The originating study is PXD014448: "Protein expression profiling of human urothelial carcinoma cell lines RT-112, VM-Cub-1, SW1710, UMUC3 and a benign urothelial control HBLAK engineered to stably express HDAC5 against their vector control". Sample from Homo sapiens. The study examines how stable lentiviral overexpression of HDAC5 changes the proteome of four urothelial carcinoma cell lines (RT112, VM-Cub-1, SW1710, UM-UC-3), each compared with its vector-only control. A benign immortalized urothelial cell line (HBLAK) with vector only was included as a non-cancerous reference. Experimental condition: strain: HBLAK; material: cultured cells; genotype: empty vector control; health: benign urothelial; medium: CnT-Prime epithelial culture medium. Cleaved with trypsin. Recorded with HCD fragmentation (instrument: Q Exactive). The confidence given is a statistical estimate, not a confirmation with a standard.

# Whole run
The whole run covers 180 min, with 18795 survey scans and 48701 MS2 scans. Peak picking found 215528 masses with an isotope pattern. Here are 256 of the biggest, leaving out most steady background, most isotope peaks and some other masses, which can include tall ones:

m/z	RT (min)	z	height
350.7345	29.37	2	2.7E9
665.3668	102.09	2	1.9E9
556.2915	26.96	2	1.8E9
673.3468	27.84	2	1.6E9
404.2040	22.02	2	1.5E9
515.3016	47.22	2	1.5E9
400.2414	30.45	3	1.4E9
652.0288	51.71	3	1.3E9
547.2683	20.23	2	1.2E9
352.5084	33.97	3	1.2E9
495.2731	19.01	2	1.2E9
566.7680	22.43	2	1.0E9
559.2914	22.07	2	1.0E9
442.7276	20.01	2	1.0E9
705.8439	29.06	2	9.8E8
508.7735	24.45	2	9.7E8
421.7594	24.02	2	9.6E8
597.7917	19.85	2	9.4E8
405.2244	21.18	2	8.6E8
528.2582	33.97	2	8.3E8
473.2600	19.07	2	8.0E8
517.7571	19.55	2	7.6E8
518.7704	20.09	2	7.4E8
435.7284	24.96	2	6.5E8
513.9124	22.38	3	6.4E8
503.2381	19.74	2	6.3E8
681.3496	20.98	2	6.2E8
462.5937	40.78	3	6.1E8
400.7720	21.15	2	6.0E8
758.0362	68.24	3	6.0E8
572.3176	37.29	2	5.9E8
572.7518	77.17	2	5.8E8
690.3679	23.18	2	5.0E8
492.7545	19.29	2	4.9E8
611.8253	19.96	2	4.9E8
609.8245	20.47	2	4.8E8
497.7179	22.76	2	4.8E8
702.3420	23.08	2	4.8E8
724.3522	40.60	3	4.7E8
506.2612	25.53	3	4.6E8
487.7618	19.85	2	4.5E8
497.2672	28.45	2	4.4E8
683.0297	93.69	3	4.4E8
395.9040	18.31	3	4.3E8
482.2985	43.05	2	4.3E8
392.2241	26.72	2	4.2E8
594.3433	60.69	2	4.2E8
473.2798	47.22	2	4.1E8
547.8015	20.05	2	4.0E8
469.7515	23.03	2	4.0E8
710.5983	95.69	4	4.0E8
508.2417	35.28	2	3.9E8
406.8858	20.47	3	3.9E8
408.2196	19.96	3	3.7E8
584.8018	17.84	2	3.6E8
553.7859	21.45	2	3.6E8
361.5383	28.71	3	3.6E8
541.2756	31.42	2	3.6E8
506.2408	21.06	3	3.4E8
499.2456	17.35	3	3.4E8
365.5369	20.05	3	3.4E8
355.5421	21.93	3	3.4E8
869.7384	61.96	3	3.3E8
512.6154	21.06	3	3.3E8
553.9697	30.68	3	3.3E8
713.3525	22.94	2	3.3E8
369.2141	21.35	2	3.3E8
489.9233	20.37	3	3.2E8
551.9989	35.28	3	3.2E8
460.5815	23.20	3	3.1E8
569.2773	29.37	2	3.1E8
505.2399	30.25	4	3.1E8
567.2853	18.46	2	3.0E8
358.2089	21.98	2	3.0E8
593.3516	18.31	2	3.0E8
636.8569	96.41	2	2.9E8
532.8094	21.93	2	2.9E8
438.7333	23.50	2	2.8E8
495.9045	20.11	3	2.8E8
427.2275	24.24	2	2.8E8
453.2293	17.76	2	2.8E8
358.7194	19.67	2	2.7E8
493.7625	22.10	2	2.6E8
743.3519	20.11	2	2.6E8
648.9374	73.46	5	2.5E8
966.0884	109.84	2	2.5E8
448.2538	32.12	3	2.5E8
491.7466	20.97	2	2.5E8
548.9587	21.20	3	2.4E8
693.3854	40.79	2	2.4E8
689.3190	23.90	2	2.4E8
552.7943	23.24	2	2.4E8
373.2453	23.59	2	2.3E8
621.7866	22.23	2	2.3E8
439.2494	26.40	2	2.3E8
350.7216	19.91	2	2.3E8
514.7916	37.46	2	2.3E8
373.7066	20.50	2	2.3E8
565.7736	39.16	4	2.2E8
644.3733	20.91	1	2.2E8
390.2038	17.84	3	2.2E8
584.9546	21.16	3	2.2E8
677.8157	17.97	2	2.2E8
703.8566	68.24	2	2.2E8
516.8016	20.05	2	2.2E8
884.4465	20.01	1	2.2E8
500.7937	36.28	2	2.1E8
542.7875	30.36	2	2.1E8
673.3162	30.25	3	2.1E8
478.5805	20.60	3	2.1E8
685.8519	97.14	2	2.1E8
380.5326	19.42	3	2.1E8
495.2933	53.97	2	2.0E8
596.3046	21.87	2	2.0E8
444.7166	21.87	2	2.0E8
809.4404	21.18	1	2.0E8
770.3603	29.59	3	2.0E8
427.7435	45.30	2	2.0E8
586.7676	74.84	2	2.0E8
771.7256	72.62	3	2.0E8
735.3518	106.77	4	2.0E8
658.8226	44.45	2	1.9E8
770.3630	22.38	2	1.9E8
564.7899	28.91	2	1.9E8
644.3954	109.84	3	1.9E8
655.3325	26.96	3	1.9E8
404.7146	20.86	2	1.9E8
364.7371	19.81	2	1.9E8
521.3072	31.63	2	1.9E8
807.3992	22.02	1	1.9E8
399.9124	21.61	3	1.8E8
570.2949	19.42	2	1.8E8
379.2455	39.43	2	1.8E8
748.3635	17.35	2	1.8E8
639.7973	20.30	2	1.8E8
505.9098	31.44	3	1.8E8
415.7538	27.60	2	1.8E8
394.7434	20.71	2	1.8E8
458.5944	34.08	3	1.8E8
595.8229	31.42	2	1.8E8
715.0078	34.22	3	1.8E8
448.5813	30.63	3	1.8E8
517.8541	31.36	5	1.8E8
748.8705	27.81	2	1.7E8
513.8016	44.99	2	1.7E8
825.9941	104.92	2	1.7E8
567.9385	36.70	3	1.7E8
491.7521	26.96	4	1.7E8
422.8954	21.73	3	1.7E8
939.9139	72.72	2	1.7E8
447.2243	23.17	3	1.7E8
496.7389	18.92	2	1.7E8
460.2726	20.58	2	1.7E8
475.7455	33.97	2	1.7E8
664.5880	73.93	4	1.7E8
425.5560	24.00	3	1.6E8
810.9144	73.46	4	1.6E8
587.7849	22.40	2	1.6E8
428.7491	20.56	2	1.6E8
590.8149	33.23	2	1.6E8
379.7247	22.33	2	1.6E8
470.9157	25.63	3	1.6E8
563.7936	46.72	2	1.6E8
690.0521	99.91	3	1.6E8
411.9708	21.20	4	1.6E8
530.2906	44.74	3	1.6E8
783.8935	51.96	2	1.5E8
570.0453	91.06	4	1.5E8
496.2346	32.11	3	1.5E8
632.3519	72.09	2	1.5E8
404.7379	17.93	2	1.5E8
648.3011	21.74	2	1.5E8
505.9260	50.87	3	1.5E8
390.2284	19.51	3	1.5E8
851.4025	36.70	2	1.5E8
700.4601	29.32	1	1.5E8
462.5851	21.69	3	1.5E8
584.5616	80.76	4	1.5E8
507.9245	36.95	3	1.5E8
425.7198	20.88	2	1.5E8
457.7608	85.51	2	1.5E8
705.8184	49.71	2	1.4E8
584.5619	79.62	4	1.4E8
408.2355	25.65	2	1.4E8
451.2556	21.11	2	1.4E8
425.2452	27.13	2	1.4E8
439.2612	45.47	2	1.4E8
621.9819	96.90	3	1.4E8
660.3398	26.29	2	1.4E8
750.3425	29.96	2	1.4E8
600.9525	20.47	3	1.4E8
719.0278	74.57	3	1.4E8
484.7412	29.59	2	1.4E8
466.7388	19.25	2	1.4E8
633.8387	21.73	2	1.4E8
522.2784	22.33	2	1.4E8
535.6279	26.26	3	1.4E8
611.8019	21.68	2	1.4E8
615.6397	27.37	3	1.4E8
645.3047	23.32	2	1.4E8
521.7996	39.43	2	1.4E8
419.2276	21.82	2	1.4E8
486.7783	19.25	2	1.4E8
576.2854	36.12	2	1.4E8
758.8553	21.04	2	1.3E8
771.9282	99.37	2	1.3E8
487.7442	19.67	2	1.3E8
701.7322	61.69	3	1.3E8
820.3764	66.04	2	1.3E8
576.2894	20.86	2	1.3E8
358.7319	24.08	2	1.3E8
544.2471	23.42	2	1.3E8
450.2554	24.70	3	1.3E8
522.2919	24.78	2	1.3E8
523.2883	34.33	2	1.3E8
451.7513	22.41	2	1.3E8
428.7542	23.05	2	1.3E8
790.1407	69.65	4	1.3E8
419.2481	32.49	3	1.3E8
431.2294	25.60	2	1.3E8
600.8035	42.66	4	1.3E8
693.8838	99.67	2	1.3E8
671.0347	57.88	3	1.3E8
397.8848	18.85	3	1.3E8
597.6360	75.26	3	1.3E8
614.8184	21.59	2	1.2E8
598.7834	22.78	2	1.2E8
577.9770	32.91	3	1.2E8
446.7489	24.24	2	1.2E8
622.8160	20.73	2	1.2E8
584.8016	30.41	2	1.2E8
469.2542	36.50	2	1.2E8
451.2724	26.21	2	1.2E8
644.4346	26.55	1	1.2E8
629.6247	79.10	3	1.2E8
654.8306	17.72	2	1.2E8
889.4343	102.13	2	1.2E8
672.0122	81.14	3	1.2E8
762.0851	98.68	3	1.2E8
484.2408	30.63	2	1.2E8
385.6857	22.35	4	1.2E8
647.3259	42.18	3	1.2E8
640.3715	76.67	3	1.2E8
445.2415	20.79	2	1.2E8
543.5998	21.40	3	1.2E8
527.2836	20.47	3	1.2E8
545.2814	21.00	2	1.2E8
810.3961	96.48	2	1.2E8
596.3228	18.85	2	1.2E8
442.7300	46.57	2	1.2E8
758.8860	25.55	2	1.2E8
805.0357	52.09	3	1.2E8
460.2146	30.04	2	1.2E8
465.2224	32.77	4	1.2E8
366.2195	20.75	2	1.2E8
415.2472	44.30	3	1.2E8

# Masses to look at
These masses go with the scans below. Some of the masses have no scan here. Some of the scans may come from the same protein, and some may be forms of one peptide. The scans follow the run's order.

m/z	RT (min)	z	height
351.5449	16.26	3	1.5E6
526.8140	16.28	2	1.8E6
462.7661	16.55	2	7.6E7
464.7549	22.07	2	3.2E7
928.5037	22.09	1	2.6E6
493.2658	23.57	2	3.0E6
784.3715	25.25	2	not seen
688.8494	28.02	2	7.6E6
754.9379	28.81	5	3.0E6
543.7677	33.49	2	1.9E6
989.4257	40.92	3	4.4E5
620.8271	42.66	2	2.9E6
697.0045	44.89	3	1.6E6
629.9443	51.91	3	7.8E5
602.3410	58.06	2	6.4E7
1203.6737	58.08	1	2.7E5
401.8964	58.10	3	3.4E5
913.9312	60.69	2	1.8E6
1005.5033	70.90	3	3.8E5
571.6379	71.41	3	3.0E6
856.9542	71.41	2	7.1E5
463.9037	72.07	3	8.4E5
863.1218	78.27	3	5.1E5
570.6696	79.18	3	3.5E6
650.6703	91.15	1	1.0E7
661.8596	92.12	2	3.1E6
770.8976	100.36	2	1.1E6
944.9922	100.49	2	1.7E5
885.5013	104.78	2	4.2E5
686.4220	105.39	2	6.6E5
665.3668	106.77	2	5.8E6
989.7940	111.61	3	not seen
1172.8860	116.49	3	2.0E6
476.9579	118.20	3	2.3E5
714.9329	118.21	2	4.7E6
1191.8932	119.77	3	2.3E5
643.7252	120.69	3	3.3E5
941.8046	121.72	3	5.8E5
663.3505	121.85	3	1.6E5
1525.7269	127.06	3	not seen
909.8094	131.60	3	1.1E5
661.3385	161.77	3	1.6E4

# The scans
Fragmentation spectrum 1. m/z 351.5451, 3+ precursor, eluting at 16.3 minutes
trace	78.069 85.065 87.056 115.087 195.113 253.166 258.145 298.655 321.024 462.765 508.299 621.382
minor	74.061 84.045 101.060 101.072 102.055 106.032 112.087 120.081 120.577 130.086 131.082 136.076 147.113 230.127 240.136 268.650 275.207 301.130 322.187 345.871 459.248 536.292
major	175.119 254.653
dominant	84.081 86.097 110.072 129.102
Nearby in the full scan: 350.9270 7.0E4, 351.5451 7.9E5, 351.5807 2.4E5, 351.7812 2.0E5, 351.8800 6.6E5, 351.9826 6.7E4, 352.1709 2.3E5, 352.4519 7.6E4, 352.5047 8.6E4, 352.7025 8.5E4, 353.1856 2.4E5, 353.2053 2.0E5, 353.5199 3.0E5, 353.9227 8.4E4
Peptide candidates:
1. IREHLEKK 90%
Protein: Keratin, type I cytoskeletal 18 (KRT18, P05783) (or a close relative)
Peak assignments: 110.072 -> imm(H), 84.081 -> imm(K-NH3), 86.097 -> imm(L/I), 129.102 -> y1-H2O, 84.045 -> imm(E-H2O), 130.086 -> y1-NH3, 102.055 -> imm(E), 536.292 -> b4, 147.113 -> y1, 74.061 -> y1(2+), 112.087 -> imm(R-NH3), 268.650 -> b4(2+), 275.207 -> y2, 345.871 -> parent-NH3(3+), 508.299 -> a4, 253.166 -> b2-NH3

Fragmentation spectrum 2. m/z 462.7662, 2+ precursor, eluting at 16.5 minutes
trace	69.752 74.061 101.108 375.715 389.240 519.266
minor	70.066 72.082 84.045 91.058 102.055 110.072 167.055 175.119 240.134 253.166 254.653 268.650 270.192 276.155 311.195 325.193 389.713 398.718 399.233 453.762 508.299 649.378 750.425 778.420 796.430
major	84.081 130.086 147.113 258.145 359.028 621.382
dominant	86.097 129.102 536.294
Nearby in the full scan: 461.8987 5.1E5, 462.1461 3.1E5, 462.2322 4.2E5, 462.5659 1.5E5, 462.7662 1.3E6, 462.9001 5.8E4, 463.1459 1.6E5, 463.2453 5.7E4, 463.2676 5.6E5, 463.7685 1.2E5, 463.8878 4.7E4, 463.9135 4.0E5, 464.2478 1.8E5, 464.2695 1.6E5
Relative to scan 1, the neutral mass is about 128.10 Da lighter. The peaks in common include that scan's b4, b4(2+) and y1.
Peptide candidates:
1. IREHLEK 65%
2. LREHIEK 35%
These differ only by I and L, which have the same mass.
Protein: Keratin, type I cytoskeletal 18 (KRT18, P05783) (or a close relative)
Peak assignments, taking the likeliest candidate: 86.097 -> imm(L/I), 536.294 -> b4, 129.102 -> y1-H2O, 84.081 -> imm(K-NH3), 147.113 -> y1, 130.086 -> y1-NH3, 258.145 -> y2-H2O, 621.382 -> a5, 778.420 -> b6, 268.650 -> b4(2+), 649.378 -> b5, 110.072 -> imm(H), 276.155 -> y2, 325.193 -> b5(2+), 508.299 -> a4, 750.425 -> a6, 389.713 -> b6(2+), 102.055 -> imm(E), 253.166 -> b2-NH3, 84.045 -> imm(E-H2O), 399.233 -> b3, 453.762 -> parent-H2O(2+), 270.192 -> b2, 519.266 -> b4-NH3, 389.240 -> y3, 101.108 -> imm(K)

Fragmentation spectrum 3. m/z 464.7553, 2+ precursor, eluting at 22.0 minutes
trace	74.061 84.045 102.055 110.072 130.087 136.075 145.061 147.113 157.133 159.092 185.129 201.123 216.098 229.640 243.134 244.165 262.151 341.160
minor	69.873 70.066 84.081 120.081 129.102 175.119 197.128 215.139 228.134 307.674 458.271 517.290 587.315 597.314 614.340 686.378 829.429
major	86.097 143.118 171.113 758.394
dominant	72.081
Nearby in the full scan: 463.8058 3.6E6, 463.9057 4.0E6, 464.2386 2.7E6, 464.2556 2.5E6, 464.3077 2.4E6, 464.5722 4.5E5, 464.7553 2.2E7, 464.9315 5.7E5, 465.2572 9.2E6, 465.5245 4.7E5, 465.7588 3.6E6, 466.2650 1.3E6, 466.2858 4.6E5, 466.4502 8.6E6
Peptide candidates:
1. VAGSPGWVR 99%
Protein: Amino acid transporter heavy chain SLC3A2 (SLC3A2, P08195)
Peak assignments: 72.081 -> imm(V), 143.118 -> a2, 171.113 -> b2, 758.394 -> y7, 614.340 -> y5, 70.066 -> imm(P), 829.429 -> y8, 175.119 -> y1, 307.674 -> y5(2+), 228.134 -> b3, 597.314 -> y5-NH3, 517.290 -> y4, 341.160 -> internal PGW, 216.098 -> internal AGS, 159.092 -> imm(W), 145.061 -> internal GS

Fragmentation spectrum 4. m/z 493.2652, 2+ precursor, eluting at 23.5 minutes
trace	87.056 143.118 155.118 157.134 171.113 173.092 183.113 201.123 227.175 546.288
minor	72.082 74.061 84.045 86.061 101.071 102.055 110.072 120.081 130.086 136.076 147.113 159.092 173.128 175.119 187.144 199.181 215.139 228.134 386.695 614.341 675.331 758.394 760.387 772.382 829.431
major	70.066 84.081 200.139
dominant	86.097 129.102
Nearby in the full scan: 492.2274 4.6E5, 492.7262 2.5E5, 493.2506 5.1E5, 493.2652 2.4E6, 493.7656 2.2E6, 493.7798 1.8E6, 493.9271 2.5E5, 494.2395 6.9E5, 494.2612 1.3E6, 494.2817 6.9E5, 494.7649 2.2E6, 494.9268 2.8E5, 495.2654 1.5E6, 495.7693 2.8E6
Against scan 3, this peptide measures about 57.02 Da heavier. Recurring here: scan 3's y1, y5, y7 and y8. Moved by the same mass: scan 3's b2 to 228.134.
Peptide candidates:
1. (cam)-VAGSPGWVR 65%
Protein: Amino acid transporter heavy chain SLC3A2 (SLC3A2, P08195), if the peptide is right
Peak assignments: 129.102 -> a1, 70.066 -> imm(P), 200.139 -> a2, 758.394 -> y7, 72.082 -> imm(V), 175.119 -> y1, 829.431 -> y8, 614.341 -> y5, 228.134 -> b2, 159.092 -> imm(W)

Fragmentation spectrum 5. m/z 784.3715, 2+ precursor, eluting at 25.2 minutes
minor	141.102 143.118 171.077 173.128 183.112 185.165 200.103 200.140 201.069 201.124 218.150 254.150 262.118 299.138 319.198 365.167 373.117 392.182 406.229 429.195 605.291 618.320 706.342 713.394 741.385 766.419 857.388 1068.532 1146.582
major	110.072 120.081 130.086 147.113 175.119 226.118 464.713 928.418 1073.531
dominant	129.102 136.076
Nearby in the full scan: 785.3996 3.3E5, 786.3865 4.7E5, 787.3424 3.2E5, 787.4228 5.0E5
Peptide candidates:
1. M(ox)VGD(-h2o)VTGAQAYASTAK 35%
Protein: Interferon-induced transmembrane protein 2 (IFITM2, Q01629) (or a close relative), if the peptide is right
Peak assignments: 129.102 -> y1-H2O, 136.076 -> imm(Y), 147.113 -> y1, 928.418 -> b10, 130.086 -> y1-NH3, 319.198 -> y3, 218.150 -> y2, 857.388 -> b9, 183.112 -> b2-CH4SO, 200.140 -> y2-H2O, 1068.532 -> y11, 201.124 -> y2-NH3, 406.229 -> y4

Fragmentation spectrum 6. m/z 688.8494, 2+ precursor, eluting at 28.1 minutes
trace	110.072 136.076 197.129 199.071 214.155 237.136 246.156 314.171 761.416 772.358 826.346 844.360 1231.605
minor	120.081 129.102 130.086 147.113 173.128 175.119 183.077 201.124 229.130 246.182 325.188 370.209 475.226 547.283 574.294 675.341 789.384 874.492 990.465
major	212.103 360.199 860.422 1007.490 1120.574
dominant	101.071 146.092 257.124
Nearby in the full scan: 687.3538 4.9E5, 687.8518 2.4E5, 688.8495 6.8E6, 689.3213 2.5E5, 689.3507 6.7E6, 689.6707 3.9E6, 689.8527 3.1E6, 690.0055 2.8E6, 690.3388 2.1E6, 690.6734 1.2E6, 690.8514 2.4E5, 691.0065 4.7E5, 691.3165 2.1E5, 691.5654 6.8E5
Peptide candidates:
1. (cam)-AQIFANTVDNAR 75%
Protein: Keratin, type I cytoskeletal 18 (KRT18, P05783) (or a close relative), if the peptide is right
Peak assignments: 257.124 -> b2, 101.071 -> a1, 1007.490 -> y9, 1120.574 -> y10, 360.199 -> y3, 860.422 -> y8, 173.128 -> internal TV-CO, 370.209 -> b3, 789.384 -> y7, 175.119 -> y1, 229.130 -> a2, 120.081 -> imm(F), 675.341 -> y6, 475.226 -> y4, 990.465 -> y9-NH3, 201.124 -> internal TV, 574.294 -> y5, 772.358 -> y7-NH3, 1231.605 -> y11-NH3, 246.156 -> y2

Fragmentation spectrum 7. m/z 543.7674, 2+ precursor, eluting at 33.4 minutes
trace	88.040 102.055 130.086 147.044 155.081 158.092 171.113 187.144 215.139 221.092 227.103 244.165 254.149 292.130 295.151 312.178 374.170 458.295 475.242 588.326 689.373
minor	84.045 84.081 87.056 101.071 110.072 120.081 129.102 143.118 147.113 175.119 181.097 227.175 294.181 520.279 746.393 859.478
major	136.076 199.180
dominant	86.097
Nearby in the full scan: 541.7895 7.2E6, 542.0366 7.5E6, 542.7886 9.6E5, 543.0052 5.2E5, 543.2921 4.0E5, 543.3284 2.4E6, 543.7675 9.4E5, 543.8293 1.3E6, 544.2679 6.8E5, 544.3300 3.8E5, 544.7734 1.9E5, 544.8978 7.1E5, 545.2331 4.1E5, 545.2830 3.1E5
Peptide candidates:
1. YQQFPEFK 98%
Protein: Heme A synthase COX15 (COX15, Q7KZN9)
Peak assignments: 136.076 -> imm(Y), 120.081 -> imm(F), 129.102 -> y1-H2O, 84.081 -> imm(K-NH3), 84.045 -> imm(E-H2O), 147.113 -> y1, 101.071 -> imm(Q), 294.181 -> y2, 520.279 -> y4, 130.086 -> y1-NH3, 102.055 -> imm(E), 292.130 -> b2, 374.170 -> internal FPE
Probable co-eluting peptide: LLIGTLYHR (2+), giving 175.119 -> y1, 227.175 -> b2, 312.178 -> y2, 475.242 -> y3, 588.326 -> y4, 689.373 -> y5, 746.393 -> y6, 859.478 -> y7

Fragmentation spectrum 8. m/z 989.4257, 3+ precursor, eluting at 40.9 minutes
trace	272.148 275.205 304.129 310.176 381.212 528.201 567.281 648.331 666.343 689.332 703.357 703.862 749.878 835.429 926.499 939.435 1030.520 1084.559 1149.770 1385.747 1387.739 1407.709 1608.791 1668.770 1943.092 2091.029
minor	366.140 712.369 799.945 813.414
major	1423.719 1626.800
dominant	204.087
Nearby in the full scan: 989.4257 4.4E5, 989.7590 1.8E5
Peptide candidates:
1. AGPN(HexNAc2Hex7)GTLFVADAYK picked at isotope +2 90%
Protein: Adipocyte plasma membrane-associated protein (APMAP, Q9HDC9)
Peak assignments: 204.087 -> oxonium HexNAc, 1626.800 -> Y1, 1423.719 -> Y0, 366.140 -> oxonium HexHexNAc, 712.369 -> Y0(2+), 813.414 -> y7, 926.499 -> y8, 648.331 -> y12(2+), 567.281 -> y5, 1084.559 -> y10, 528.201 -> oxonium Hex2HexNAc, 666.343 -> y6, 310.176 -> y2, 381.212 -> y3

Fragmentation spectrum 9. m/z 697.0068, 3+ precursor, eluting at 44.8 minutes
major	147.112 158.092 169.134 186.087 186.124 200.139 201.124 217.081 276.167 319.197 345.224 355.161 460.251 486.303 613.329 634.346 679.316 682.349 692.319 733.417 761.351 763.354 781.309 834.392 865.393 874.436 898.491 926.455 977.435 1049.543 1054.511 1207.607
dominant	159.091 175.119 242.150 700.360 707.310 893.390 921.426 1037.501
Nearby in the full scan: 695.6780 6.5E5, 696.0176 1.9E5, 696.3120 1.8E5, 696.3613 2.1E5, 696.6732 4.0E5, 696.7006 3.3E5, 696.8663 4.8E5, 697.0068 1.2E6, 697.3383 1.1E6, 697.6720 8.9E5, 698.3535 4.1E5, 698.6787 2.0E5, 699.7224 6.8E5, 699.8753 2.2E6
Peptide candidates:
1. YRGENSWFSTQVDTVATK 90%
Protein: Amino acid transporter heavy chain SLC3A2 (SLC3A2, P08195)
Peak assignments: 159.091 -> imm(W), 893.390 -> b7, 921.426 -> b16(2+), 707.310 -> b6, 865.393 -> a7, 147.112 -> y1, 733.417 -> y7, 634.346 -> y6, 1049.543 -> y10, 201.124 -> y4-NH3(2+), 679.316 -> a6, 319.197 -> y3
Probable co-eluting peptide: DRVEISPEQLSAASTEAER (3+), giving 175.119 -> y1, 613.329 -> b5, 692.319 -> y6, 700.360 -> b6, 763.354 -> y7, 834.392 -> y8, 926.455 -> b8, 1054.511 -> b9

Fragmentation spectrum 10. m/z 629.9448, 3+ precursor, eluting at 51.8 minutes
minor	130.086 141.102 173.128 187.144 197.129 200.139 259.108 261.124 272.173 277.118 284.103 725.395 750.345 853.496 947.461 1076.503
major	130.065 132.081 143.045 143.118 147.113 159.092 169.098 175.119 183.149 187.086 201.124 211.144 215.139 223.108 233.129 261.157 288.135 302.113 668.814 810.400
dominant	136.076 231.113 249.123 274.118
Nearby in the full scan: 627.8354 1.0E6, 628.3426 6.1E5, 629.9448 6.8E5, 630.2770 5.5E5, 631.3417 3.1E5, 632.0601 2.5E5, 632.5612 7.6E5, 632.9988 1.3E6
Peptide candidates:
1. DWSYPYEHSYGLEGGK 99%
Protein: Atlastin-2 (ATL2, Q8NHH9)
Peak assignments: 136.076 -> imm(Y), 274.118 -> a2, 147.113 -> y1, 668.814 -> y12(2+), 159.092 -> imm(W), 810.400 -> y8, 302.113 -> b2, 261.157 -> y3, 284.103 -> b2-H2O, 947.461 -> y9, 130.086 -> y1-NH3, 750.345 -> y13(2+), 1076.503 -> y10

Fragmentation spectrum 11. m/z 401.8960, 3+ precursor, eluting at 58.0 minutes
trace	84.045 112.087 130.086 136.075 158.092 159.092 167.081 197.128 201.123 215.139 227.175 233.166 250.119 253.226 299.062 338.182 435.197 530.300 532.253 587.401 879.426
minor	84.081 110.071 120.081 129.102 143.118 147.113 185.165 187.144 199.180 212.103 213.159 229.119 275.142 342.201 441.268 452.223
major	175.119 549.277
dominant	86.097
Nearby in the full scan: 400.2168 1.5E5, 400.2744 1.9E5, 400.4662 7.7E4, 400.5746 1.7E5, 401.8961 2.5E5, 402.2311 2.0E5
Peptide candidates:
1. VILDLTPNYR 99%
Protein: Amino acid transporter heavy chain SLC3A2 (SLC3A2, P08195)
Peak assignments: 86.097 -> imm(L/I), 549.277 -> y4, 175.119 -> y1, 185.165 -> a2, 213.159 -> b2, 229.119 -> internal LD, 342.201 -> internal ILD, 212.103 -> internal PN, 275.142 -> y4(2+), 441.268 -> b4, 452.223 -> y3, 187.144 -> internal LT-CO, 199.180 -> internal IL-CO, 158.092 -> y1-NH3, 201.123 -> internal LD-CO, 338.182 -> y2, 435.197 -> y3-NH3, 215.139 -> internal LT, 227.175 -> internal IL, 112.087 -> imm(R-NH3), 197.128 -> internal LT-H2O, 136.075 -> imm(Y), 532.253 -> y4-NH3

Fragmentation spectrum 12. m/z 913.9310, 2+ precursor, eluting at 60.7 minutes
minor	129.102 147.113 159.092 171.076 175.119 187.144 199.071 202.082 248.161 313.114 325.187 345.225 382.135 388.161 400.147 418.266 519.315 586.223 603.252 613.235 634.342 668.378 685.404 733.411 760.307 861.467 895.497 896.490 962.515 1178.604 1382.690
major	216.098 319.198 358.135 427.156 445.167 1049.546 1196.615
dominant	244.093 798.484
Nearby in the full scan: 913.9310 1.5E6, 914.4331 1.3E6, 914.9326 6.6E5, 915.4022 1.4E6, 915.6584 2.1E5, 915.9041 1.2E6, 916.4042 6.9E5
Compared with scan 9, the neutral mass is about 262.15 Da lighter. The peaks in common include that scan's y1, y3, y6, y7 and y10. Shifted by that mass: scan 9's b6 to 445.167 (b4 here).
Peptide candidates:
1. (cam)-GENSWFSTQVDTVATK 70%
Protein: Amino acid transporter heavy chain SLC3A2 (SLC3A2, P08195), if the peptide is right
Peak assignments: 244.093 -> b2, 216.098 -> a2, 1049.546 -> y10, 1196.615 -> y11, 319.198 -> y3, 427.156 -> b4-H2O, 445.167 -> b4, 358.135 -> b3, 519.315 -> y5, 159.092 -> imm(W), 634.342 -> y6, 202.082 -> internal NS, 248.161 -> y2, 418.266 -> y4, 733.411 -> y7, 613.235 -> b5-H2O, 962.515 -> y9, 147.113 -> y1, 1382.690 -> y12, 129.102 -> y1-H2O, 388.161 -> internal NSW, 861.467 -> y8, 1178.604 -> y11-H2O, 760.307 -> b6-H2O

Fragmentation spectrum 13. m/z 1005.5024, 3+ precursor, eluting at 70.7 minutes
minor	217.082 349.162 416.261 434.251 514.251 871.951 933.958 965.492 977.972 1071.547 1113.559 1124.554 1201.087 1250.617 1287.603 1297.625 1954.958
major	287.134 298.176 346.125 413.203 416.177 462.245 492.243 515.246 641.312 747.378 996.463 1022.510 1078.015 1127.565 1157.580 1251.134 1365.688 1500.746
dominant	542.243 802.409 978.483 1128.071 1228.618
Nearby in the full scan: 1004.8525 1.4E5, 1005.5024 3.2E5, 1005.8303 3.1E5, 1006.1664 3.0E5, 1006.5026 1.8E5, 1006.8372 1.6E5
Peptide candidates:
1. TGQEVVFVAEPDNKNVYKFELDTSER 99%
Protein: Dolichyl-diphosphooligosaccharide--protein glycosyltransferase subunit 2 (RPN2, P04844)
Peak assignments: 1128.071 -> y19(2+) iso1, 1127.565 -> y19(2+), 1157.580 -> b11, 492.243 -> y4, 416.177 -> b4, 1078.015 -> y18(2+), 287.134 -> b3, 996.463 -> y8, 1500.746 -> y12, 515.246 -> b5, 977.972 -> y16(2+), 1124.554 -> y9, 1201.087 -> y20(2+), 871.951 -> y14(2+), 1287.603 -> y10, 1954.958 -> y16, 1250.617 -> y21(2+)

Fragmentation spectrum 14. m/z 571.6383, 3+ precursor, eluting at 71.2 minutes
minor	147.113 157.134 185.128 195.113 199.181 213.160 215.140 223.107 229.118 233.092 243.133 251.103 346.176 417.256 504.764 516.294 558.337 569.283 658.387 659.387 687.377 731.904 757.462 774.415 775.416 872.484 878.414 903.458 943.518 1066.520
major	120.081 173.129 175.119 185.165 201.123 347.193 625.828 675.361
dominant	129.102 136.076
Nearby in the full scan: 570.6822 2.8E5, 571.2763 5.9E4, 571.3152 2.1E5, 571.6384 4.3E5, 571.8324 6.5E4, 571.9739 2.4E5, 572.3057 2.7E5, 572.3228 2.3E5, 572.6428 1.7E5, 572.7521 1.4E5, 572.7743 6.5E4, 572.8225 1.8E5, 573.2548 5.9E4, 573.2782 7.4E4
Peptide candidates:
1. YSLVLELSDSGAFRR 99%
Protein: Adipocyte plasma membrane-associated protein (APMAP, Q9HDC9)
Peak assignments: 136.076 -> imm(Y), 120.081 -> imm(F), 175.119 -> y1, 201.123 -> internal SL, 173.129 -> internal SL-CO, 625.828 -> y11(2+), 347.193 -> y6(2+), 185.165 -> internal LV-CO, 675.361 -> y12(2+), 223.107 -> a2, 213.160 -> internal LV, 215.140 -> internal LE-CO, 346.176 -> b3-H2O, 243.133 -> internal LE, 775.416 -> y14(2+), 504.764 -> y9(2+), 251.103 -> b2, 569.283 -> y10(2+), 731.904 -> y13(2+), 687.377 -> b6-H2O, 233.092 -> b2-H2O, 878.414 -> y8-NH3

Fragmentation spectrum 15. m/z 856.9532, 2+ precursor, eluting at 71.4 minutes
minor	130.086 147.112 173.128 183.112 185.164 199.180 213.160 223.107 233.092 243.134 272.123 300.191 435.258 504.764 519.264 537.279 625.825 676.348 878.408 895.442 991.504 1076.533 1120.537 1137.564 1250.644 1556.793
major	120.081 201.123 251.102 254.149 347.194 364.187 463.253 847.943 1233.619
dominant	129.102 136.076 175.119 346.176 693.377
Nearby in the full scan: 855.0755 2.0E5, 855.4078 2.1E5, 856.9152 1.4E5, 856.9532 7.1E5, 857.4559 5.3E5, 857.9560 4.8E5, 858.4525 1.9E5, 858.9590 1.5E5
The same neutral mass as scan 14, at another charge and at about the same time. Shared peaks include scan 14's b2, y1, y9(2+) and y11(2+).
Peptide candidates:
1. YSLVLELSDSGAFRR 99%
Protein: Adipocyte plasma membrane-associated protein (APMAP, Q9HDC9)
Peak assignments: 346.176 -> b3-H2O, 693.377 -> y6, 175.119 -> y1, 136.076 -> imm(Y), 364.187 -> b3, 120.081 -> imm(F), 1233.619 -> y11-NH3, 251.102 -> b2, 201.123 -> internal SL, 847.943 -> parent-H2O(2+), 463.253 -> b4, 1120.537 -> y10-NH3, 300.191 -> internal SLV, 183.112 -> internal SL-H2O, 676.348 -> y6-NH3, 435.258 -> a4, 213.160 -> internal LV, 878.408 -> y8-NH3, 991.504 -> y9-NH3, 504.764 -> y9(2+), 243.134 -> internal LE, 895.442 -> y8, 223.107 -> a2, 625.825 -> y11(2+), 185.164 -> internal LV-CO, 1250.644 -> y11, 233.092 -> b2-H2O, 1137.564 -> y10, 173.128 -> internal SL-CO

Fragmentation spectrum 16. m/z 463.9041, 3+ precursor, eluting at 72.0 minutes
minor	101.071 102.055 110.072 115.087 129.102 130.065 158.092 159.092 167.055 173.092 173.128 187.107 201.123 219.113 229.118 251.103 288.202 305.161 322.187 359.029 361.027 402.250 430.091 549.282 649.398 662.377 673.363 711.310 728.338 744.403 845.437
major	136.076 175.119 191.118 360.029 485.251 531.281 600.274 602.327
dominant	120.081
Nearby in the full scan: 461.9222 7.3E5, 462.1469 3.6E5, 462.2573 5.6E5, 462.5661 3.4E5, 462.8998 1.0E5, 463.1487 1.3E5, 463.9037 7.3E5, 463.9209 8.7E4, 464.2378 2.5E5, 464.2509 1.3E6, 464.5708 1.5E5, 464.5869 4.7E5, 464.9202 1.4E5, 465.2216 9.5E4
Peptide candidates:
1. KFWSLQDYFR 99%
Protein: THO complex subunit 1 (THOC1, Q96FV9)
Peak assignments: 120.081 -> imm(F), 175.119 -> y1, 485.251 -> y3, 600.274 -> y4, 136.076 -> imm(Y), 101.071 -> imm(Q), 322.187 -> y2, 711.310 -> y5-NH3, 549.282 -> b4, 201.123 -> internal SL, 305.161 -> y2-NH3, 173.128 -> internal SL-CO, 728.338 -> y5, 159.092 -> imm(W), 158.092 -> y1-NH3
Probable co-eluting peptide: AFIDVTAAAENIR (3+), giving 219.113 -> b2, 288.202 -> y2, 402.250 -> y3, 602.327 -> y5, 673.363 -> y6, 744.403 -> y7

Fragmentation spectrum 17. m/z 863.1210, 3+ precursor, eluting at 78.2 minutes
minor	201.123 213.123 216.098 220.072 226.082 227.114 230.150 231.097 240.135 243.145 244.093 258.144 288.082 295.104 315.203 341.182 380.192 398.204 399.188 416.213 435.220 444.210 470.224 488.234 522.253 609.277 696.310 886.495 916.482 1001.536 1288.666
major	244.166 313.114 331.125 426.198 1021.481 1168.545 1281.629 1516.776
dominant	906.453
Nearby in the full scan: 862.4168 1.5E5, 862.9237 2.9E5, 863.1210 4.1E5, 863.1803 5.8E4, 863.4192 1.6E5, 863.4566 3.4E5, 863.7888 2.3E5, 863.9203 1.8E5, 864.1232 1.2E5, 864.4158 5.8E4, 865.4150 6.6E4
Peptide candidates:
1. (cam)-ISTEVGITNVDLSTVDKDQSIAPK 40%
Protein: Dolichyl-diphosphooligosaccharide--protein glycosyltransferase subunit 2 (RPN2, P04844), if the peptide is right
Peak assignments: 313.114 -> internal DQS-H2O, 244.166 -> y2, 331.125 -> internal DQS, 1516.776 -> y14, 230.150 -> a2, 315.203 -> y3, 1001.536 -> y9, 258.144 -> b2, 1288.666 -> y12, 488.234 -> b4, 341.182 -> b3-H2O, 886.495 -> y8, 240.135 -> b2-H2O, 444.210 -> internal DQSI, 470.224 -> b4-H2O

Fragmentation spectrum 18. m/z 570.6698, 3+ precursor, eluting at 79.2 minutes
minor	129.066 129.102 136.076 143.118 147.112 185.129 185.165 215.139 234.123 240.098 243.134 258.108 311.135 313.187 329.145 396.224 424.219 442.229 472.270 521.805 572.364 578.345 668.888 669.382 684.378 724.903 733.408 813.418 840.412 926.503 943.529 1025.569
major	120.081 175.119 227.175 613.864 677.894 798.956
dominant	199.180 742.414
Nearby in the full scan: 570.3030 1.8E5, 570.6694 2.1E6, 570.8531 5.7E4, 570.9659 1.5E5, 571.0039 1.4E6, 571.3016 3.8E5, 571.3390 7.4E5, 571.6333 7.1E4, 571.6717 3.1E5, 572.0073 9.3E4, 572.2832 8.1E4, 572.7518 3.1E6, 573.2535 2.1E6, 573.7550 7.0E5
Peptide candidates:
1. LLEQALVIEEQLRR 99%
Protein: Chromodomain-helicase-DNA-binding protein 4 (CHD4, Q14839) (or a close relative)
Peak assignments: 199.180 -> a2, 742.414 -> y12(2+), 613.864 -> y10(2+), 677.894 -> y11(2+), 175.119 -> y1, 798.956 -> y13(2+), 227.175 -> b2, 578.345 -> y9(2+), 733.408 -> y12-H2O(2+), 311.135 -> internal EQA-H2O, 926.503 -> y7-NH3, 521.805 -> y8(2+), 240.098 -> internal EQ-H2O, 472.270 -> y7(2+), 669.382 -> y11-NH3(2+), 813.418 -> y6-NH3, 329.145 -> internal EQA, 243.134 -> internal LE, 1025.569 -> y8-NH3, 258.108 -> internal EQ, 442.229 -> internal LEQA, 185.129 -> internal AL, 215.139 -> internal LE-CO, 943.529 -> y7, 313.187 -> internal QAL, 684.378 -> y5-NH3, 572.364 -> y4, 668.888 -> y11-H2O(2+)

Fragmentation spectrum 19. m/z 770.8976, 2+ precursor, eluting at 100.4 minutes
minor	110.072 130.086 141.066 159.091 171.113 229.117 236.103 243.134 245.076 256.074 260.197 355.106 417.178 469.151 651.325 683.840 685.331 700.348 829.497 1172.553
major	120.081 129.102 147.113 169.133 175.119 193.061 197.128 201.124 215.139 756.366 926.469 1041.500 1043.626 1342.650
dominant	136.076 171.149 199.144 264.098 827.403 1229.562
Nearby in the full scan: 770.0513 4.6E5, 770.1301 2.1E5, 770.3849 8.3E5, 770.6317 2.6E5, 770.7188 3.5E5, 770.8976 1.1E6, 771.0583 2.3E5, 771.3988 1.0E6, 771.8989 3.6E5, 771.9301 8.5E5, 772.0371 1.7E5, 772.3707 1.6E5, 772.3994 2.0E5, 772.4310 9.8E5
Peptide candidates:
1. VVIGMDVAASEFFR 99%
Protein: Alpha-enolase (ENO1, P06733)
Peak assignments: 171.149 -> a2, 199.144 -> b2, 1229.562 -> y11, 827.403 -> y7, 1041.500 -> y9, 120.081 -> imm(F), 175.119 -> y1, 926.469 -> y8, 1342.650 -> y12, 756.366 -> y6, 417.178 -> internal IGMD, 685.331 -> y5, 171.113 -> internal IG

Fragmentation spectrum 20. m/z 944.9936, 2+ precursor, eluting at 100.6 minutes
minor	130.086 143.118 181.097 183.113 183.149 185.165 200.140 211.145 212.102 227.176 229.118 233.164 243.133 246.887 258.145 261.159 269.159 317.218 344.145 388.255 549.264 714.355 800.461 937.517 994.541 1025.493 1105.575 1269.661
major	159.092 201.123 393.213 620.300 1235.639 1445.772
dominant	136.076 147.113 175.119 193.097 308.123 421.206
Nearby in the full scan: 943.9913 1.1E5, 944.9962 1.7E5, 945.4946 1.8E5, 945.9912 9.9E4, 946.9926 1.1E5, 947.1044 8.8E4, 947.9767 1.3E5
Peptide candidates:
1. IGDLQAFQGHGAGNLAGLK plus a sodium ion in place of a proton (+21.982 Da), site not determined 90%
Protein: Amino acid transporter heavy chain SLC3A2 (SLC3A2, P08195)
Peak assignments: 308.123 -> b3, 421.206 -> b4, 147.113 -> y1, 620.300 -> b6, 393.213 -> a4, 994.541 -> y11, 800.461 -> y9, 549.264 -> b5, 130.086 -> y1-NH3, 1105.575 -> y12-NH3, 388.255 -> y4, 317.218 -> y3, 1269.661 -> y13, 143.118 -> a2, 937.517 -> y10

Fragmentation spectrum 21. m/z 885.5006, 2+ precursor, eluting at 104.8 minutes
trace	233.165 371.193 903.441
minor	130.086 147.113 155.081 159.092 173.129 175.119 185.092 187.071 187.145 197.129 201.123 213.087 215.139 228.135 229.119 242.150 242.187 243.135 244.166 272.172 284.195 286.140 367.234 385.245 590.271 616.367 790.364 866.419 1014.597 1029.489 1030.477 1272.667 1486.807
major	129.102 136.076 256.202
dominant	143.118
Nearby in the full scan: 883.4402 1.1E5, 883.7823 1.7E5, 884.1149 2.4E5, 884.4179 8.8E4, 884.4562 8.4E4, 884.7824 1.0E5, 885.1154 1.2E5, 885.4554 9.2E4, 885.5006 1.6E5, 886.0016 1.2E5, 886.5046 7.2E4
Peptide candidates:
1. (cam)-IITLEEGDIILTGTPK 35%
Protein: Oxaloacetate tautomerase FAHD1, mitochondrial (FAHD1, Q6P587), if the peptide is right
Peak assignments: 143.118 -> a1, 256.202 -> a2, 129.102 -> y1-H2O, 284.195 -> b2, 367.234 -> b3-H2O, 147.113 -> y1, 385.245 -> b3, 244.166 -> y2, 130.086 -> y1-NH3, 187.145 -> internal IT-CO, 215.139 -> internal IT, 1486.807 -> y14, 197.129 -> internal IT-H2O, 1272.667 -> y12, 201.123 -> internal DI-CO, 229.119 -> internal DI, 286.140 -> internal GDI, 243.135 -> internal LE, 616.367 -> y6, 187.071 -> internal EG

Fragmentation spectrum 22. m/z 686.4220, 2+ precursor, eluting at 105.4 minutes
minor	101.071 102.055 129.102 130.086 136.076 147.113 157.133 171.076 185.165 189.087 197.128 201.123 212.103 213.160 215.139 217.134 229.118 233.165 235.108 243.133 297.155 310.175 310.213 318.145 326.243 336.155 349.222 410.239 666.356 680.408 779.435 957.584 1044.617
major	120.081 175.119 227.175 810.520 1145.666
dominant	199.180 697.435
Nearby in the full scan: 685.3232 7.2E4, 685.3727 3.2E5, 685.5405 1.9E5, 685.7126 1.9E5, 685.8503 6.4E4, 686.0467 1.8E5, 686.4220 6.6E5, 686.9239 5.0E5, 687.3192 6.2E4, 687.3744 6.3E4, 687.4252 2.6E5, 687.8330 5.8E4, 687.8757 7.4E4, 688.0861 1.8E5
Peptide candidates:
1. LLTSFLPAQLLR 99%
Protein: Amino acid transporter heavy chain SLC3A2 (SLC3A2, P08195)
Peak assignments: 697.435 -> y6, 199.180 -> a2, 120.081 -> imm(F), 227.175 -> b2, 1145.666 -> y10, 175.119 -> y1, 810.520 -> y7, 318.145 -> internal TSF-H2O, 215.139 -> internal LT, 1044.617 -> y9, 957.584 -> y8, 297.155 -> internal PAQ, 336.155 -> internal TSF, 680.408 -> y6-NH3, 197.128 -> internal LT-H2O, 410.239 -> internal LPAQ, 101.071 -> imm(Q), 171.076 -> internal TS-H2O, 235.108 -> internal SF, 310.213 -> b3-H2O, 349.222 -> y6(2+), 189.087 -> internal TS

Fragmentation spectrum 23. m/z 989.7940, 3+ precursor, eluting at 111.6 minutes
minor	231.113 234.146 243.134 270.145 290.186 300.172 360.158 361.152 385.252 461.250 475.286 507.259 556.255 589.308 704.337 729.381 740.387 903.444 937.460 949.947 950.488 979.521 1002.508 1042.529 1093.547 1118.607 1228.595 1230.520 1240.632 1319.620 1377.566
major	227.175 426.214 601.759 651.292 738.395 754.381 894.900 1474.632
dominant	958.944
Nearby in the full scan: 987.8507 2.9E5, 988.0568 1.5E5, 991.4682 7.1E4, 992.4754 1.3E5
Peptide candidates:
1. SFIKDYPVVSIEDPFDQD(-h2o)DWGAWQK 15%
2. SFIKDYPVVSIEDPFD(-h2o)QDDWGAWQK 15%
3. SFIKDYPVVSIEDPFDQDD(-h2o)WGAWQK 15%
The doubt is over which residue is modified.
Protein: Alpha-enolase (ENO1, P06733), if the peptide is right
Peak assignments, taking the likeliest candidate: 1474.632 -> y12, 754.381 -> b6, 426.214 -> b7(2+), 589.308 -> y5, 1230.520 -> y10, 950.488 -> b8, 461.250 -> y3, 1118.607 -> b10-H2O, 1377.566 -> y11

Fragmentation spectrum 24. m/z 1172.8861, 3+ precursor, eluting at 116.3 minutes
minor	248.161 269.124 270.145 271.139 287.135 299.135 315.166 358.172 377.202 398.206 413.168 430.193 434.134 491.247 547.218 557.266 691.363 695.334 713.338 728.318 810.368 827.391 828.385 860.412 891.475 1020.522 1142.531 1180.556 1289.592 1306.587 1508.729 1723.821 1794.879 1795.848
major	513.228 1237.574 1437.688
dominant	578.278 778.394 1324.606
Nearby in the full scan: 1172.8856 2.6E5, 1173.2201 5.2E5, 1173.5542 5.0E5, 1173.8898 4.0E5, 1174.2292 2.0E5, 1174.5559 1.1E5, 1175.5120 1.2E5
Peptide candidates:
1. SNLDPSNVDSLFYAAQASQALSGC(cam)EISISNETK 99%
Protein: Dolichyl-diphosphooligosaccharide--protein glycosyltransferase subunit 2 (RPN2, P04844)
Peak assignments: 578.278 -> y5, 778.394 -> y7, 1324.606 -> y12, 1237.574 -> y11, 1437.688 -> y13, 513.228 -> internal PSNVD, 430.193 -> b4, 1508.729 -> y14, 248.161 -> y2, 827.391 -> b8, 491.247 -> y4, 691.363 -> y6, 891.475 -> y8, 1289.592 -> b12, 287.135 -> internal QAS, 1723.821 -> y16, 271.139 -> internal AAQ, 1142.531 -> b11, 299.135 -> internal PSN, 1020.522 -> y9, 398.206 -> internal PSNV, 1180.556 -> y10, 315.166 -> b3, 810.368 -> b8-NH3, 377.202 -> y3, 1306.587 -> y12-H2O, 728.318 -> b7, 434.134 -> internal SGC(cam)E, 269.124 -> internal QAS-H2O, 358.172 -> internal AQAS, 413.168 -> b4-NH3

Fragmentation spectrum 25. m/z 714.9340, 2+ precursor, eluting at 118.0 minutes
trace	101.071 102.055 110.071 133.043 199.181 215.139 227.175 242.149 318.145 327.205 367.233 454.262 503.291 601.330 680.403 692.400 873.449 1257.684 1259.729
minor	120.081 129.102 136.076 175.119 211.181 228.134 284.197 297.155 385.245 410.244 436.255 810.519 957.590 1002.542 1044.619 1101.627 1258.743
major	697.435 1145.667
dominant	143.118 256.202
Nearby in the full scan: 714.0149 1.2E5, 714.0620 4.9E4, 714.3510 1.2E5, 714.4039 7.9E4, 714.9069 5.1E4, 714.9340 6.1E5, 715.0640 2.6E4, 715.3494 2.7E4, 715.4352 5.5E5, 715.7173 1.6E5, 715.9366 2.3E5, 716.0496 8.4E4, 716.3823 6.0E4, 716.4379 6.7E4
Against scan 22, the neutral mass is about 57.02 Da heavier. The peaks in common include that scan's y1, y6, y7, y8, y9 and y10. Moved by the same mass: that scan's b2 to 284.197.
Peptide candidates:
1. (cam)-LLTSFLPAQLLR 85%
Protein: Amino acid transporter heavy chain SLC3A2 (SLC3A2, P08195)
Peak assignments: 143.118 -> a1, 256.202 -> a2, 1145.667 -> y10, 697.435 -> y6, 120.081 -> imm(F), 284.197 -> b2, 175.119 -> y1, 1044.619 -> y9, 810.519 -> y7, 957.590 -> y8, 385.245 -> b3, 1258.743 -> y11, 297.155 -> internal PAQ, 101.071 -> imm(Q), 199.181 -> internal LL-CO, 454.262 -> b4-H2O, 227.175 -> internal LL, 680.403 -> y6-NH3, 242.149 -> internal QL, 601.330 -> b5-H2O, 367.233 -> b3-H2O, 215.139 -> internal LT

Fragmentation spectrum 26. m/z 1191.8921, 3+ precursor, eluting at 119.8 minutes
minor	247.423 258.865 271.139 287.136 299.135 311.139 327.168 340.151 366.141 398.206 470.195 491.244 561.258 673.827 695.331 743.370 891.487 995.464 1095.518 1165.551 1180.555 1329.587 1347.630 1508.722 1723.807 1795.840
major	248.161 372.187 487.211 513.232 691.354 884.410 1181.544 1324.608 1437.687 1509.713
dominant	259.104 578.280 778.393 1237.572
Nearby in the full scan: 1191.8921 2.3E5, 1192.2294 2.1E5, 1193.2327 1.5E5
Relative to scan 24, the neutral mass is about 57.02 Da heavier. Recurring here: scan 24's y7, y8, y10, y11, y12, y13, y14 and y16. Shifted by that mass: scan 24's b3 to 372.187, b4 to 487.211, b8 to 884.410.
Peptide candidates:
1. (cam)-SNLDPSNVDSLFYAAQASQALSGC(cam)EISISNETK 65%
Protein: Dolichyl-diphosphooligosaccharide--protein glycosyltransferase subunit 2 (RPN2, P04844), if the peptide is right
Peak assignments: 778.393 -> y7, 259.104 -> b2, 578.280 -> y5, 1237.572 -> y11, 1324.608 -> y12, 487.211 -> b4, 513.232 -> internal PSNVD, 1437.687 -> y13, 884.410 -> b8, 691.354 -> y6, 1181.544 -> b11-H2O, 372.187 -> b3, 248.161 -> y2, 470.195 -> b4-NH3, 491.244 -> y4, 1723.807 -> y16, 398.206 -> internal PSNV, 891.487 -> y8, 1180.555 -> y10, 1329.587 -> b12-NH3, 1508.722 -> y14, 271.139 -> internal AAQ, 561.258 -> y5-NH3, 287.136 -> internal QAS, 299.135 -> internal PSN, 311.139 -> internal FY

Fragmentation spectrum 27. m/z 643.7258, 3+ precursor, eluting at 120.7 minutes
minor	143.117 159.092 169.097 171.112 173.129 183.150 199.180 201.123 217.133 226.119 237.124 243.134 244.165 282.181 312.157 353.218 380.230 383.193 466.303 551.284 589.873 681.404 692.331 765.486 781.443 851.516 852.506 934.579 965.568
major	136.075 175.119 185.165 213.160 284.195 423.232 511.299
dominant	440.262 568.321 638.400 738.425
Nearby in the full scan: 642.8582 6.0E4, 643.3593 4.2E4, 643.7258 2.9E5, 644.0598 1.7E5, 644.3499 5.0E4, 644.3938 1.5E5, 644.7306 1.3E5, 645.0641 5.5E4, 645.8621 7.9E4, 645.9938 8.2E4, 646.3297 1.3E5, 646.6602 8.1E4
Peptide candidates:
1. LVALSEPALALLGLGAPPAR 99%
Protein: Protein adenylyltransferase SelO, mitochondrial (SELENOO, Q9BVL4)
Peak assignments: 568.321 -> y6, 738.425 -> y8, 440.262 -> y4, 185.165 -> a2, 213.160 -> b2, 511.299 -> y5, 175.119 -> y1, 284.195 -> b3, 423.232 -> y4-NH3, 681.404 -> y7, 851.516 -> y9, 781.443 -> b8, 226.119 -> internal GAP, 169.097 -> internal PA, 466.303 -> b5-H2O, 173.129 -> internal LS-CO, 201.123 -> internal LS, 965.568 -> b10, 143.117 -> internal VA-CO, 353.218 -> internal PALA, 282.181 -> internal PAL, 171.112 -> internal VA

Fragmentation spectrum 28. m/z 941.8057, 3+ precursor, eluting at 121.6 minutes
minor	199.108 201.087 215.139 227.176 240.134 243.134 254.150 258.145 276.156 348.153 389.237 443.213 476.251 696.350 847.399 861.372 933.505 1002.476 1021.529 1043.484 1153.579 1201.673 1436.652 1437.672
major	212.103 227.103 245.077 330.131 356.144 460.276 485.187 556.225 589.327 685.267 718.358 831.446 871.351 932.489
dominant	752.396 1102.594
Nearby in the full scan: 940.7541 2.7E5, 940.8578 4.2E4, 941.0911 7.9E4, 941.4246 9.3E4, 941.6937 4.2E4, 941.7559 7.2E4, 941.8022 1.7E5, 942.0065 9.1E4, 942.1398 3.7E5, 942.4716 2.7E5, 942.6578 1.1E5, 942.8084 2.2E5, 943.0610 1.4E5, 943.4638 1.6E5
Peptide candidates:
1. YKEFAIPEEEAEWVGLTLEEAIEK 90%
Protein: Large ribosomal subunit protein bL28m (MRPL28, Q13084)
Peak assignments: 1102.594 -> y10, 752.396 -> b6, 589.327 -> y5, 356.144 -> internal PEE, 718.358 -> y6, 932.489 -> y8, 485.187 -> internal PEEE, 685.267 -> internal PEEEAE, 460.276 -> y4, 556.225 -> internal PEEEA, 227.103 -> internal PE, 831.446 -> y7, 330.131 -> internal EEA, 1201.673 -> y11, 215.139 -> internal LT, 243.134 -> internal LE, 1436.652 -> b12, 199.108 -> internal PE-CO, 258.145 -> y2-H2O, 348.153 -> internal EFA, 389.237 -> y3, 201.087 -> internal EA, 276.156 -> y2, 443.213 -> internal LEEA, 476.251 -> internal KEFA

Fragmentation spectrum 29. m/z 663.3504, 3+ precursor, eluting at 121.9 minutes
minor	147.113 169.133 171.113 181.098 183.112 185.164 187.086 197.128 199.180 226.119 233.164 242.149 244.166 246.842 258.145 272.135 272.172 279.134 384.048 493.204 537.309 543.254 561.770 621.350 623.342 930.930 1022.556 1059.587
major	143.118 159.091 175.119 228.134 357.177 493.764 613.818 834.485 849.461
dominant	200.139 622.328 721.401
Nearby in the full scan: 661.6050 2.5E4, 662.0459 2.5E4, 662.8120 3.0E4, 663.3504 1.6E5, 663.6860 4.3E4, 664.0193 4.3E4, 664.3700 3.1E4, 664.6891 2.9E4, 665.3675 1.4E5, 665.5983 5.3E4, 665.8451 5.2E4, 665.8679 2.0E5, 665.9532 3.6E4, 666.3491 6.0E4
Peptide candidates:
1. (cam)-GLEWLWSPQIVGLYNR 70%
Protein: Plakophilin-3 (PKP3, Q9Y446), if the peptide is right
Peak assignments: 200.139 -> a2, 622.328 -> y5, 721.401 -> y6, 175.119 -> y1, 159.091 -> imm(W), 834.485 -> y7, 357.177 -> b3, 228.134 -> b2, 143.118 -> internal GL-CO, 543.254 -> b4, 226.119 -> internal PQ, 1059.587 -> y9, 272.135 -> y2-NH3, 242.149 -> internal QI, 171.113 -> internal GL

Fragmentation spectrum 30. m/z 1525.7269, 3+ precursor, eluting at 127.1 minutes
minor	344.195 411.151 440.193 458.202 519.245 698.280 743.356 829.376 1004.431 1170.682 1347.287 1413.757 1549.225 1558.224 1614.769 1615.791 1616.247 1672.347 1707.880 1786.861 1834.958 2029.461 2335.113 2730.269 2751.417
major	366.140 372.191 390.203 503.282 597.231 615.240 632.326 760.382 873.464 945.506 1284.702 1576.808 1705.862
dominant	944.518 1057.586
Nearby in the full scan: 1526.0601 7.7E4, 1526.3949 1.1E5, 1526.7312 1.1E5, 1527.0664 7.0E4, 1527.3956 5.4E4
Peptide candidates:
1. EFLEPDSWETLDQQQFFTEEELKEYENIIALQENELK 90%
Protein: Nucleobindin-2 (NUCB2, P80303)
Peak assignments: 944.518 -> y8, 1057.586 -> y9, 873.464 -> y7, 390.203 -> b3, 760.382 -> y6, 1705.862 -> y14, 1576.808 -> y13, 372.191 -> b3-H2O, 615.240 -> internal PDSWE, 1284.702 -> y11, 632.326 -> y5, 503.282 -> y4, 1413.757 -> y12, 1170.682 -> y10, 519.245 -> b4, 1614.769 -> y26(2+), 743.356 -> y6-NH3, 1004.431 -> b8

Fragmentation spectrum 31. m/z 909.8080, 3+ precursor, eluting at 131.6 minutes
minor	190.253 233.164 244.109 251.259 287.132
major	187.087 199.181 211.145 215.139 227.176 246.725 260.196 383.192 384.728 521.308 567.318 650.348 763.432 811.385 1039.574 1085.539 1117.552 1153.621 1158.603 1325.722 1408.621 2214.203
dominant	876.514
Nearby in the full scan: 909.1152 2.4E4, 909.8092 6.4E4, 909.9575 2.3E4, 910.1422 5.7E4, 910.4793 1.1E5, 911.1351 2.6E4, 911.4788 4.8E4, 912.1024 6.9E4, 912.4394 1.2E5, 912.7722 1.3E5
Peptide candidates:
1. ILSGQEEGVFGWVTANYLLENFIK 90%
Protein: Ectonucleoside triphosphate diphosphohydrolase 2 (ENTPD2, Q9Y5L3)
Peak assignments: 876.514 -> y7, 521.308 -> y4, 1153.621 -> y9, 1117.552 -> b11, 763.432 -> y6, 1325.722 -> y11, 260.196 -> y2, 199.181 -> a2, 650.348 -> y5, 227.176 -> b2, 1039.574 -> y8, 244.109 -> internal GW

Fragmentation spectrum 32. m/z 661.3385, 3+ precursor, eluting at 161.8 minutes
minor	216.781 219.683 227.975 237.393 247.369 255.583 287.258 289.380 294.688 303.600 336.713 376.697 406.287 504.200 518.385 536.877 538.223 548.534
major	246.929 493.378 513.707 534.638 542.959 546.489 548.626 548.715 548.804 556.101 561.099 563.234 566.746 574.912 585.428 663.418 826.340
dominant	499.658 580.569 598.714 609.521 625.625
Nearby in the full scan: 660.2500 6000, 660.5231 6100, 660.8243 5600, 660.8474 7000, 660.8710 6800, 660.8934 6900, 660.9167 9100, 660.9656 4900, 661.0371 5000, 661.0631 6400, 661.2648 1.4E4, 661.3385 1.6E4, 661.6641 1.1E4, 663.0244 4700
Peptide candidates:
1. AQDFVKKFNQVLGDDEK picked at isotope +1 50%
2. AQDFVKKFN(deam)QVLGDDEK 5%
A deamidated peptide is hard to tell from a heavier isotope of the unmodified one.
Protein: Sister chromatid cohesion protein PDS5 homolog A (PDS5A, Q29RF7), if the peptide is right
Peak assignments, taking the likeliest candidate: 563.234 -> y5

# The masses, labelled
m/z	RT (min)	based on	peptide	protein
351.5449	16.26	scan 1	IREHLEKK	KRT18 (or a close relative)
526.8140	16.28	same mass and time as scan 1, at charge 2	IREHLEKK	KRT18 (or a close relative)
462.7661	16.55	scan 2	IREHLEK (I or L uncertain)	KRT18 (or a close relative)
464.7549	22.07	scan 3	VAGSPGWVR	SLC3A2
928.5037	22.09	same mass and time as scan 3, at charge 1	VAGSPGWVR	SLC3A2
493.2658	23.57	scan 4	(cam)-VAGSPGWVR (uncertain)	SLC3A2, if the peptide is right
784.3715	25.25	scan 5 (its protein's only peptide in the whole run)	M(ox)VGD(-h2o)VTGAQAYASTAK (only a guess)	IFITM2 (or a close relative), if the peptide is right (rests on one peptide)
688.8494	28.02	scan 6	(cam)-AQIFANTVDNAR (uncertain)	KRT18 (or a close relative), if the peptide is right
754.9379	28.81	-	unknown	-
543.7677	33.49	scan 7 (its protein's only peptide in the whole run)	YQQFPEFK	COX15 (rests on one peptide)
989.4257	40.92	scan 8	AGPN(HexNAc2Hex7)GTLFVADAYK picked at isotope +2	APMAP
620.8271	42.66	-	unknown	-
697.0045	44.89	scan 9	YRGENSWFSTQVDTVATK	SLC3A2
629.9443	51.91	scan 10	DWSYPYEHSYGLEGGK	ATL2
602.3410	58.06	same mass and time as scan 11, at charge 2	VILDLTPNYR	SLC3A2
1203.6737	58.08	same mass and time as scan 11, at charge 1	VILDLTPNYR	SLC3A2
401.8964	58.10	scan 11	VILDLTPNYR	SLC3A2
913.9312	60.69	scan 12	(cam)-GENSWFSTQVDTVATK (uncertain)	SLC3A2, if the peptide is right
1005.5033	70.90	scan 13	TGQEVVFVAEPDNKNVYKFELDTSER	RPN2
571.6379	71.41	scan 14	YSLVLELSDSGAFRR	APMAP
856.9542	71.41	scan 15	YSLVLELSDSGAFRR	APMAP
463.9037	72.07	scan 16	KFWSLQDYFR	THOC1
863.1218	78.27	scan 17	(cam)-ISTEVGITNVDLSTVDKDQSIAPK (only a guess)	RPN2, if the peptide is right
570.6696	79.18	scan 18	LLEQALVIEEQLRR	CHD4 (or a close relative)
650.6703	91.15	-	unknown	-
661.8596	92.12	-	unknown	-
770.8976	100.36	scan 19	VVIGMDVAASEFFR	ENO1
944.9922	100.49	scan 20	IGDLQAFQGHGAGNLAGLK + a sodium ion in place of a proton (+21.982 Da) (site open)	SLC3A2
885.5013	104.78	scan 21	(cam)-IITLEEGDIILTGTPK (only a guess)	FAHD1, if the peptide is right
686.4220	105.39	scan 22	LLTSFLPAQLLR	SLC3A2
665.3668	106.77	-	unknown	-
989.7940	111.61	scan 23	SFIKDYPVVSIEDPFDQD(-h2o)DWGAWQK (only a guess)	ENO1, if the peptide is right
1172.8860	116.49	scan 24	SNLDPSNVDSLFYAAQASQALSGC(cam)EISISNETK	RPN2
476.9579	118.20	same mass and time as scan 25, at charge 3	(cam)-LLTSFLPAQLLR	SLC3A2
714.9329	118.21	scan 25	(cam)-LLTSFLPAQLLR	SLC3A2
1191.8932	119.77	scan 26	(cam)-SNLDPSNVDSLFYAAQASQALSGC(cam)EISISNETK (uncertain)	RPN2, if the peptide is right
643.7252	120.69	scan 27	LVALSEPALALLGLGAPPAR	SELENOO
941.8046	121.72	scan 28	YKEFAIPEEEAEWVGLTLEEAIEK	MRPL28
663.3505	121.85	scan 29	(cam)-GLEWLWSPQIVGLYNR (uncertain)	PKP3, if the peptide is right
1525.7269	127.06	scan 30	EFLEPDSWETLDQQQFFTEEELKEYENIIALQENELK	NUCB2
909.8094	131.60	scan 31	ILSGQEEGVFGWVTANYLLENFIK	ENTPD2
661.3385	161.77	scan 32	AQDFVKKFNQVLGDDEK picked at isotope +1 (only a guess)	PDS5A, if the peptide is right

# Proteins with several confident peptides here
- Scans 1 and 2: 2 peptides of Keratin, type I cytoskeletal 18 (KRT18, P05783). These scans cover residues 112-119 of its 430 residues. 1 of the peptides could also come from a close relative. Scan 6 may belong here too.
- Scans 3, 9, 11, 20, 22 and 25: 5 peptides of Amino acid transporter heavy chain SLC3A2 (SLC3A2, P08195). These scans cover residues 172-180, 227-245, 304-329 and 440-451 of its 630 residues. Scans 4 and 12 may belong here too.
- Scans 8, 14 and 15: 2 peptides of Adipocyte plasma membrane-associated protein (APMAP, Q9HDC9). These scans cover residues 157-170 and 361-375 of its 416 residues.
- Scans 13 and 24: 2 peptides of Dolichyl-diphosphooligosaccharide--protein glycosyltransferase subunit 2 (RPN2, P04844). These scans cover residues 77-109 and 443-468 of its 631 residues. Scans 17 and 26 may belong here too.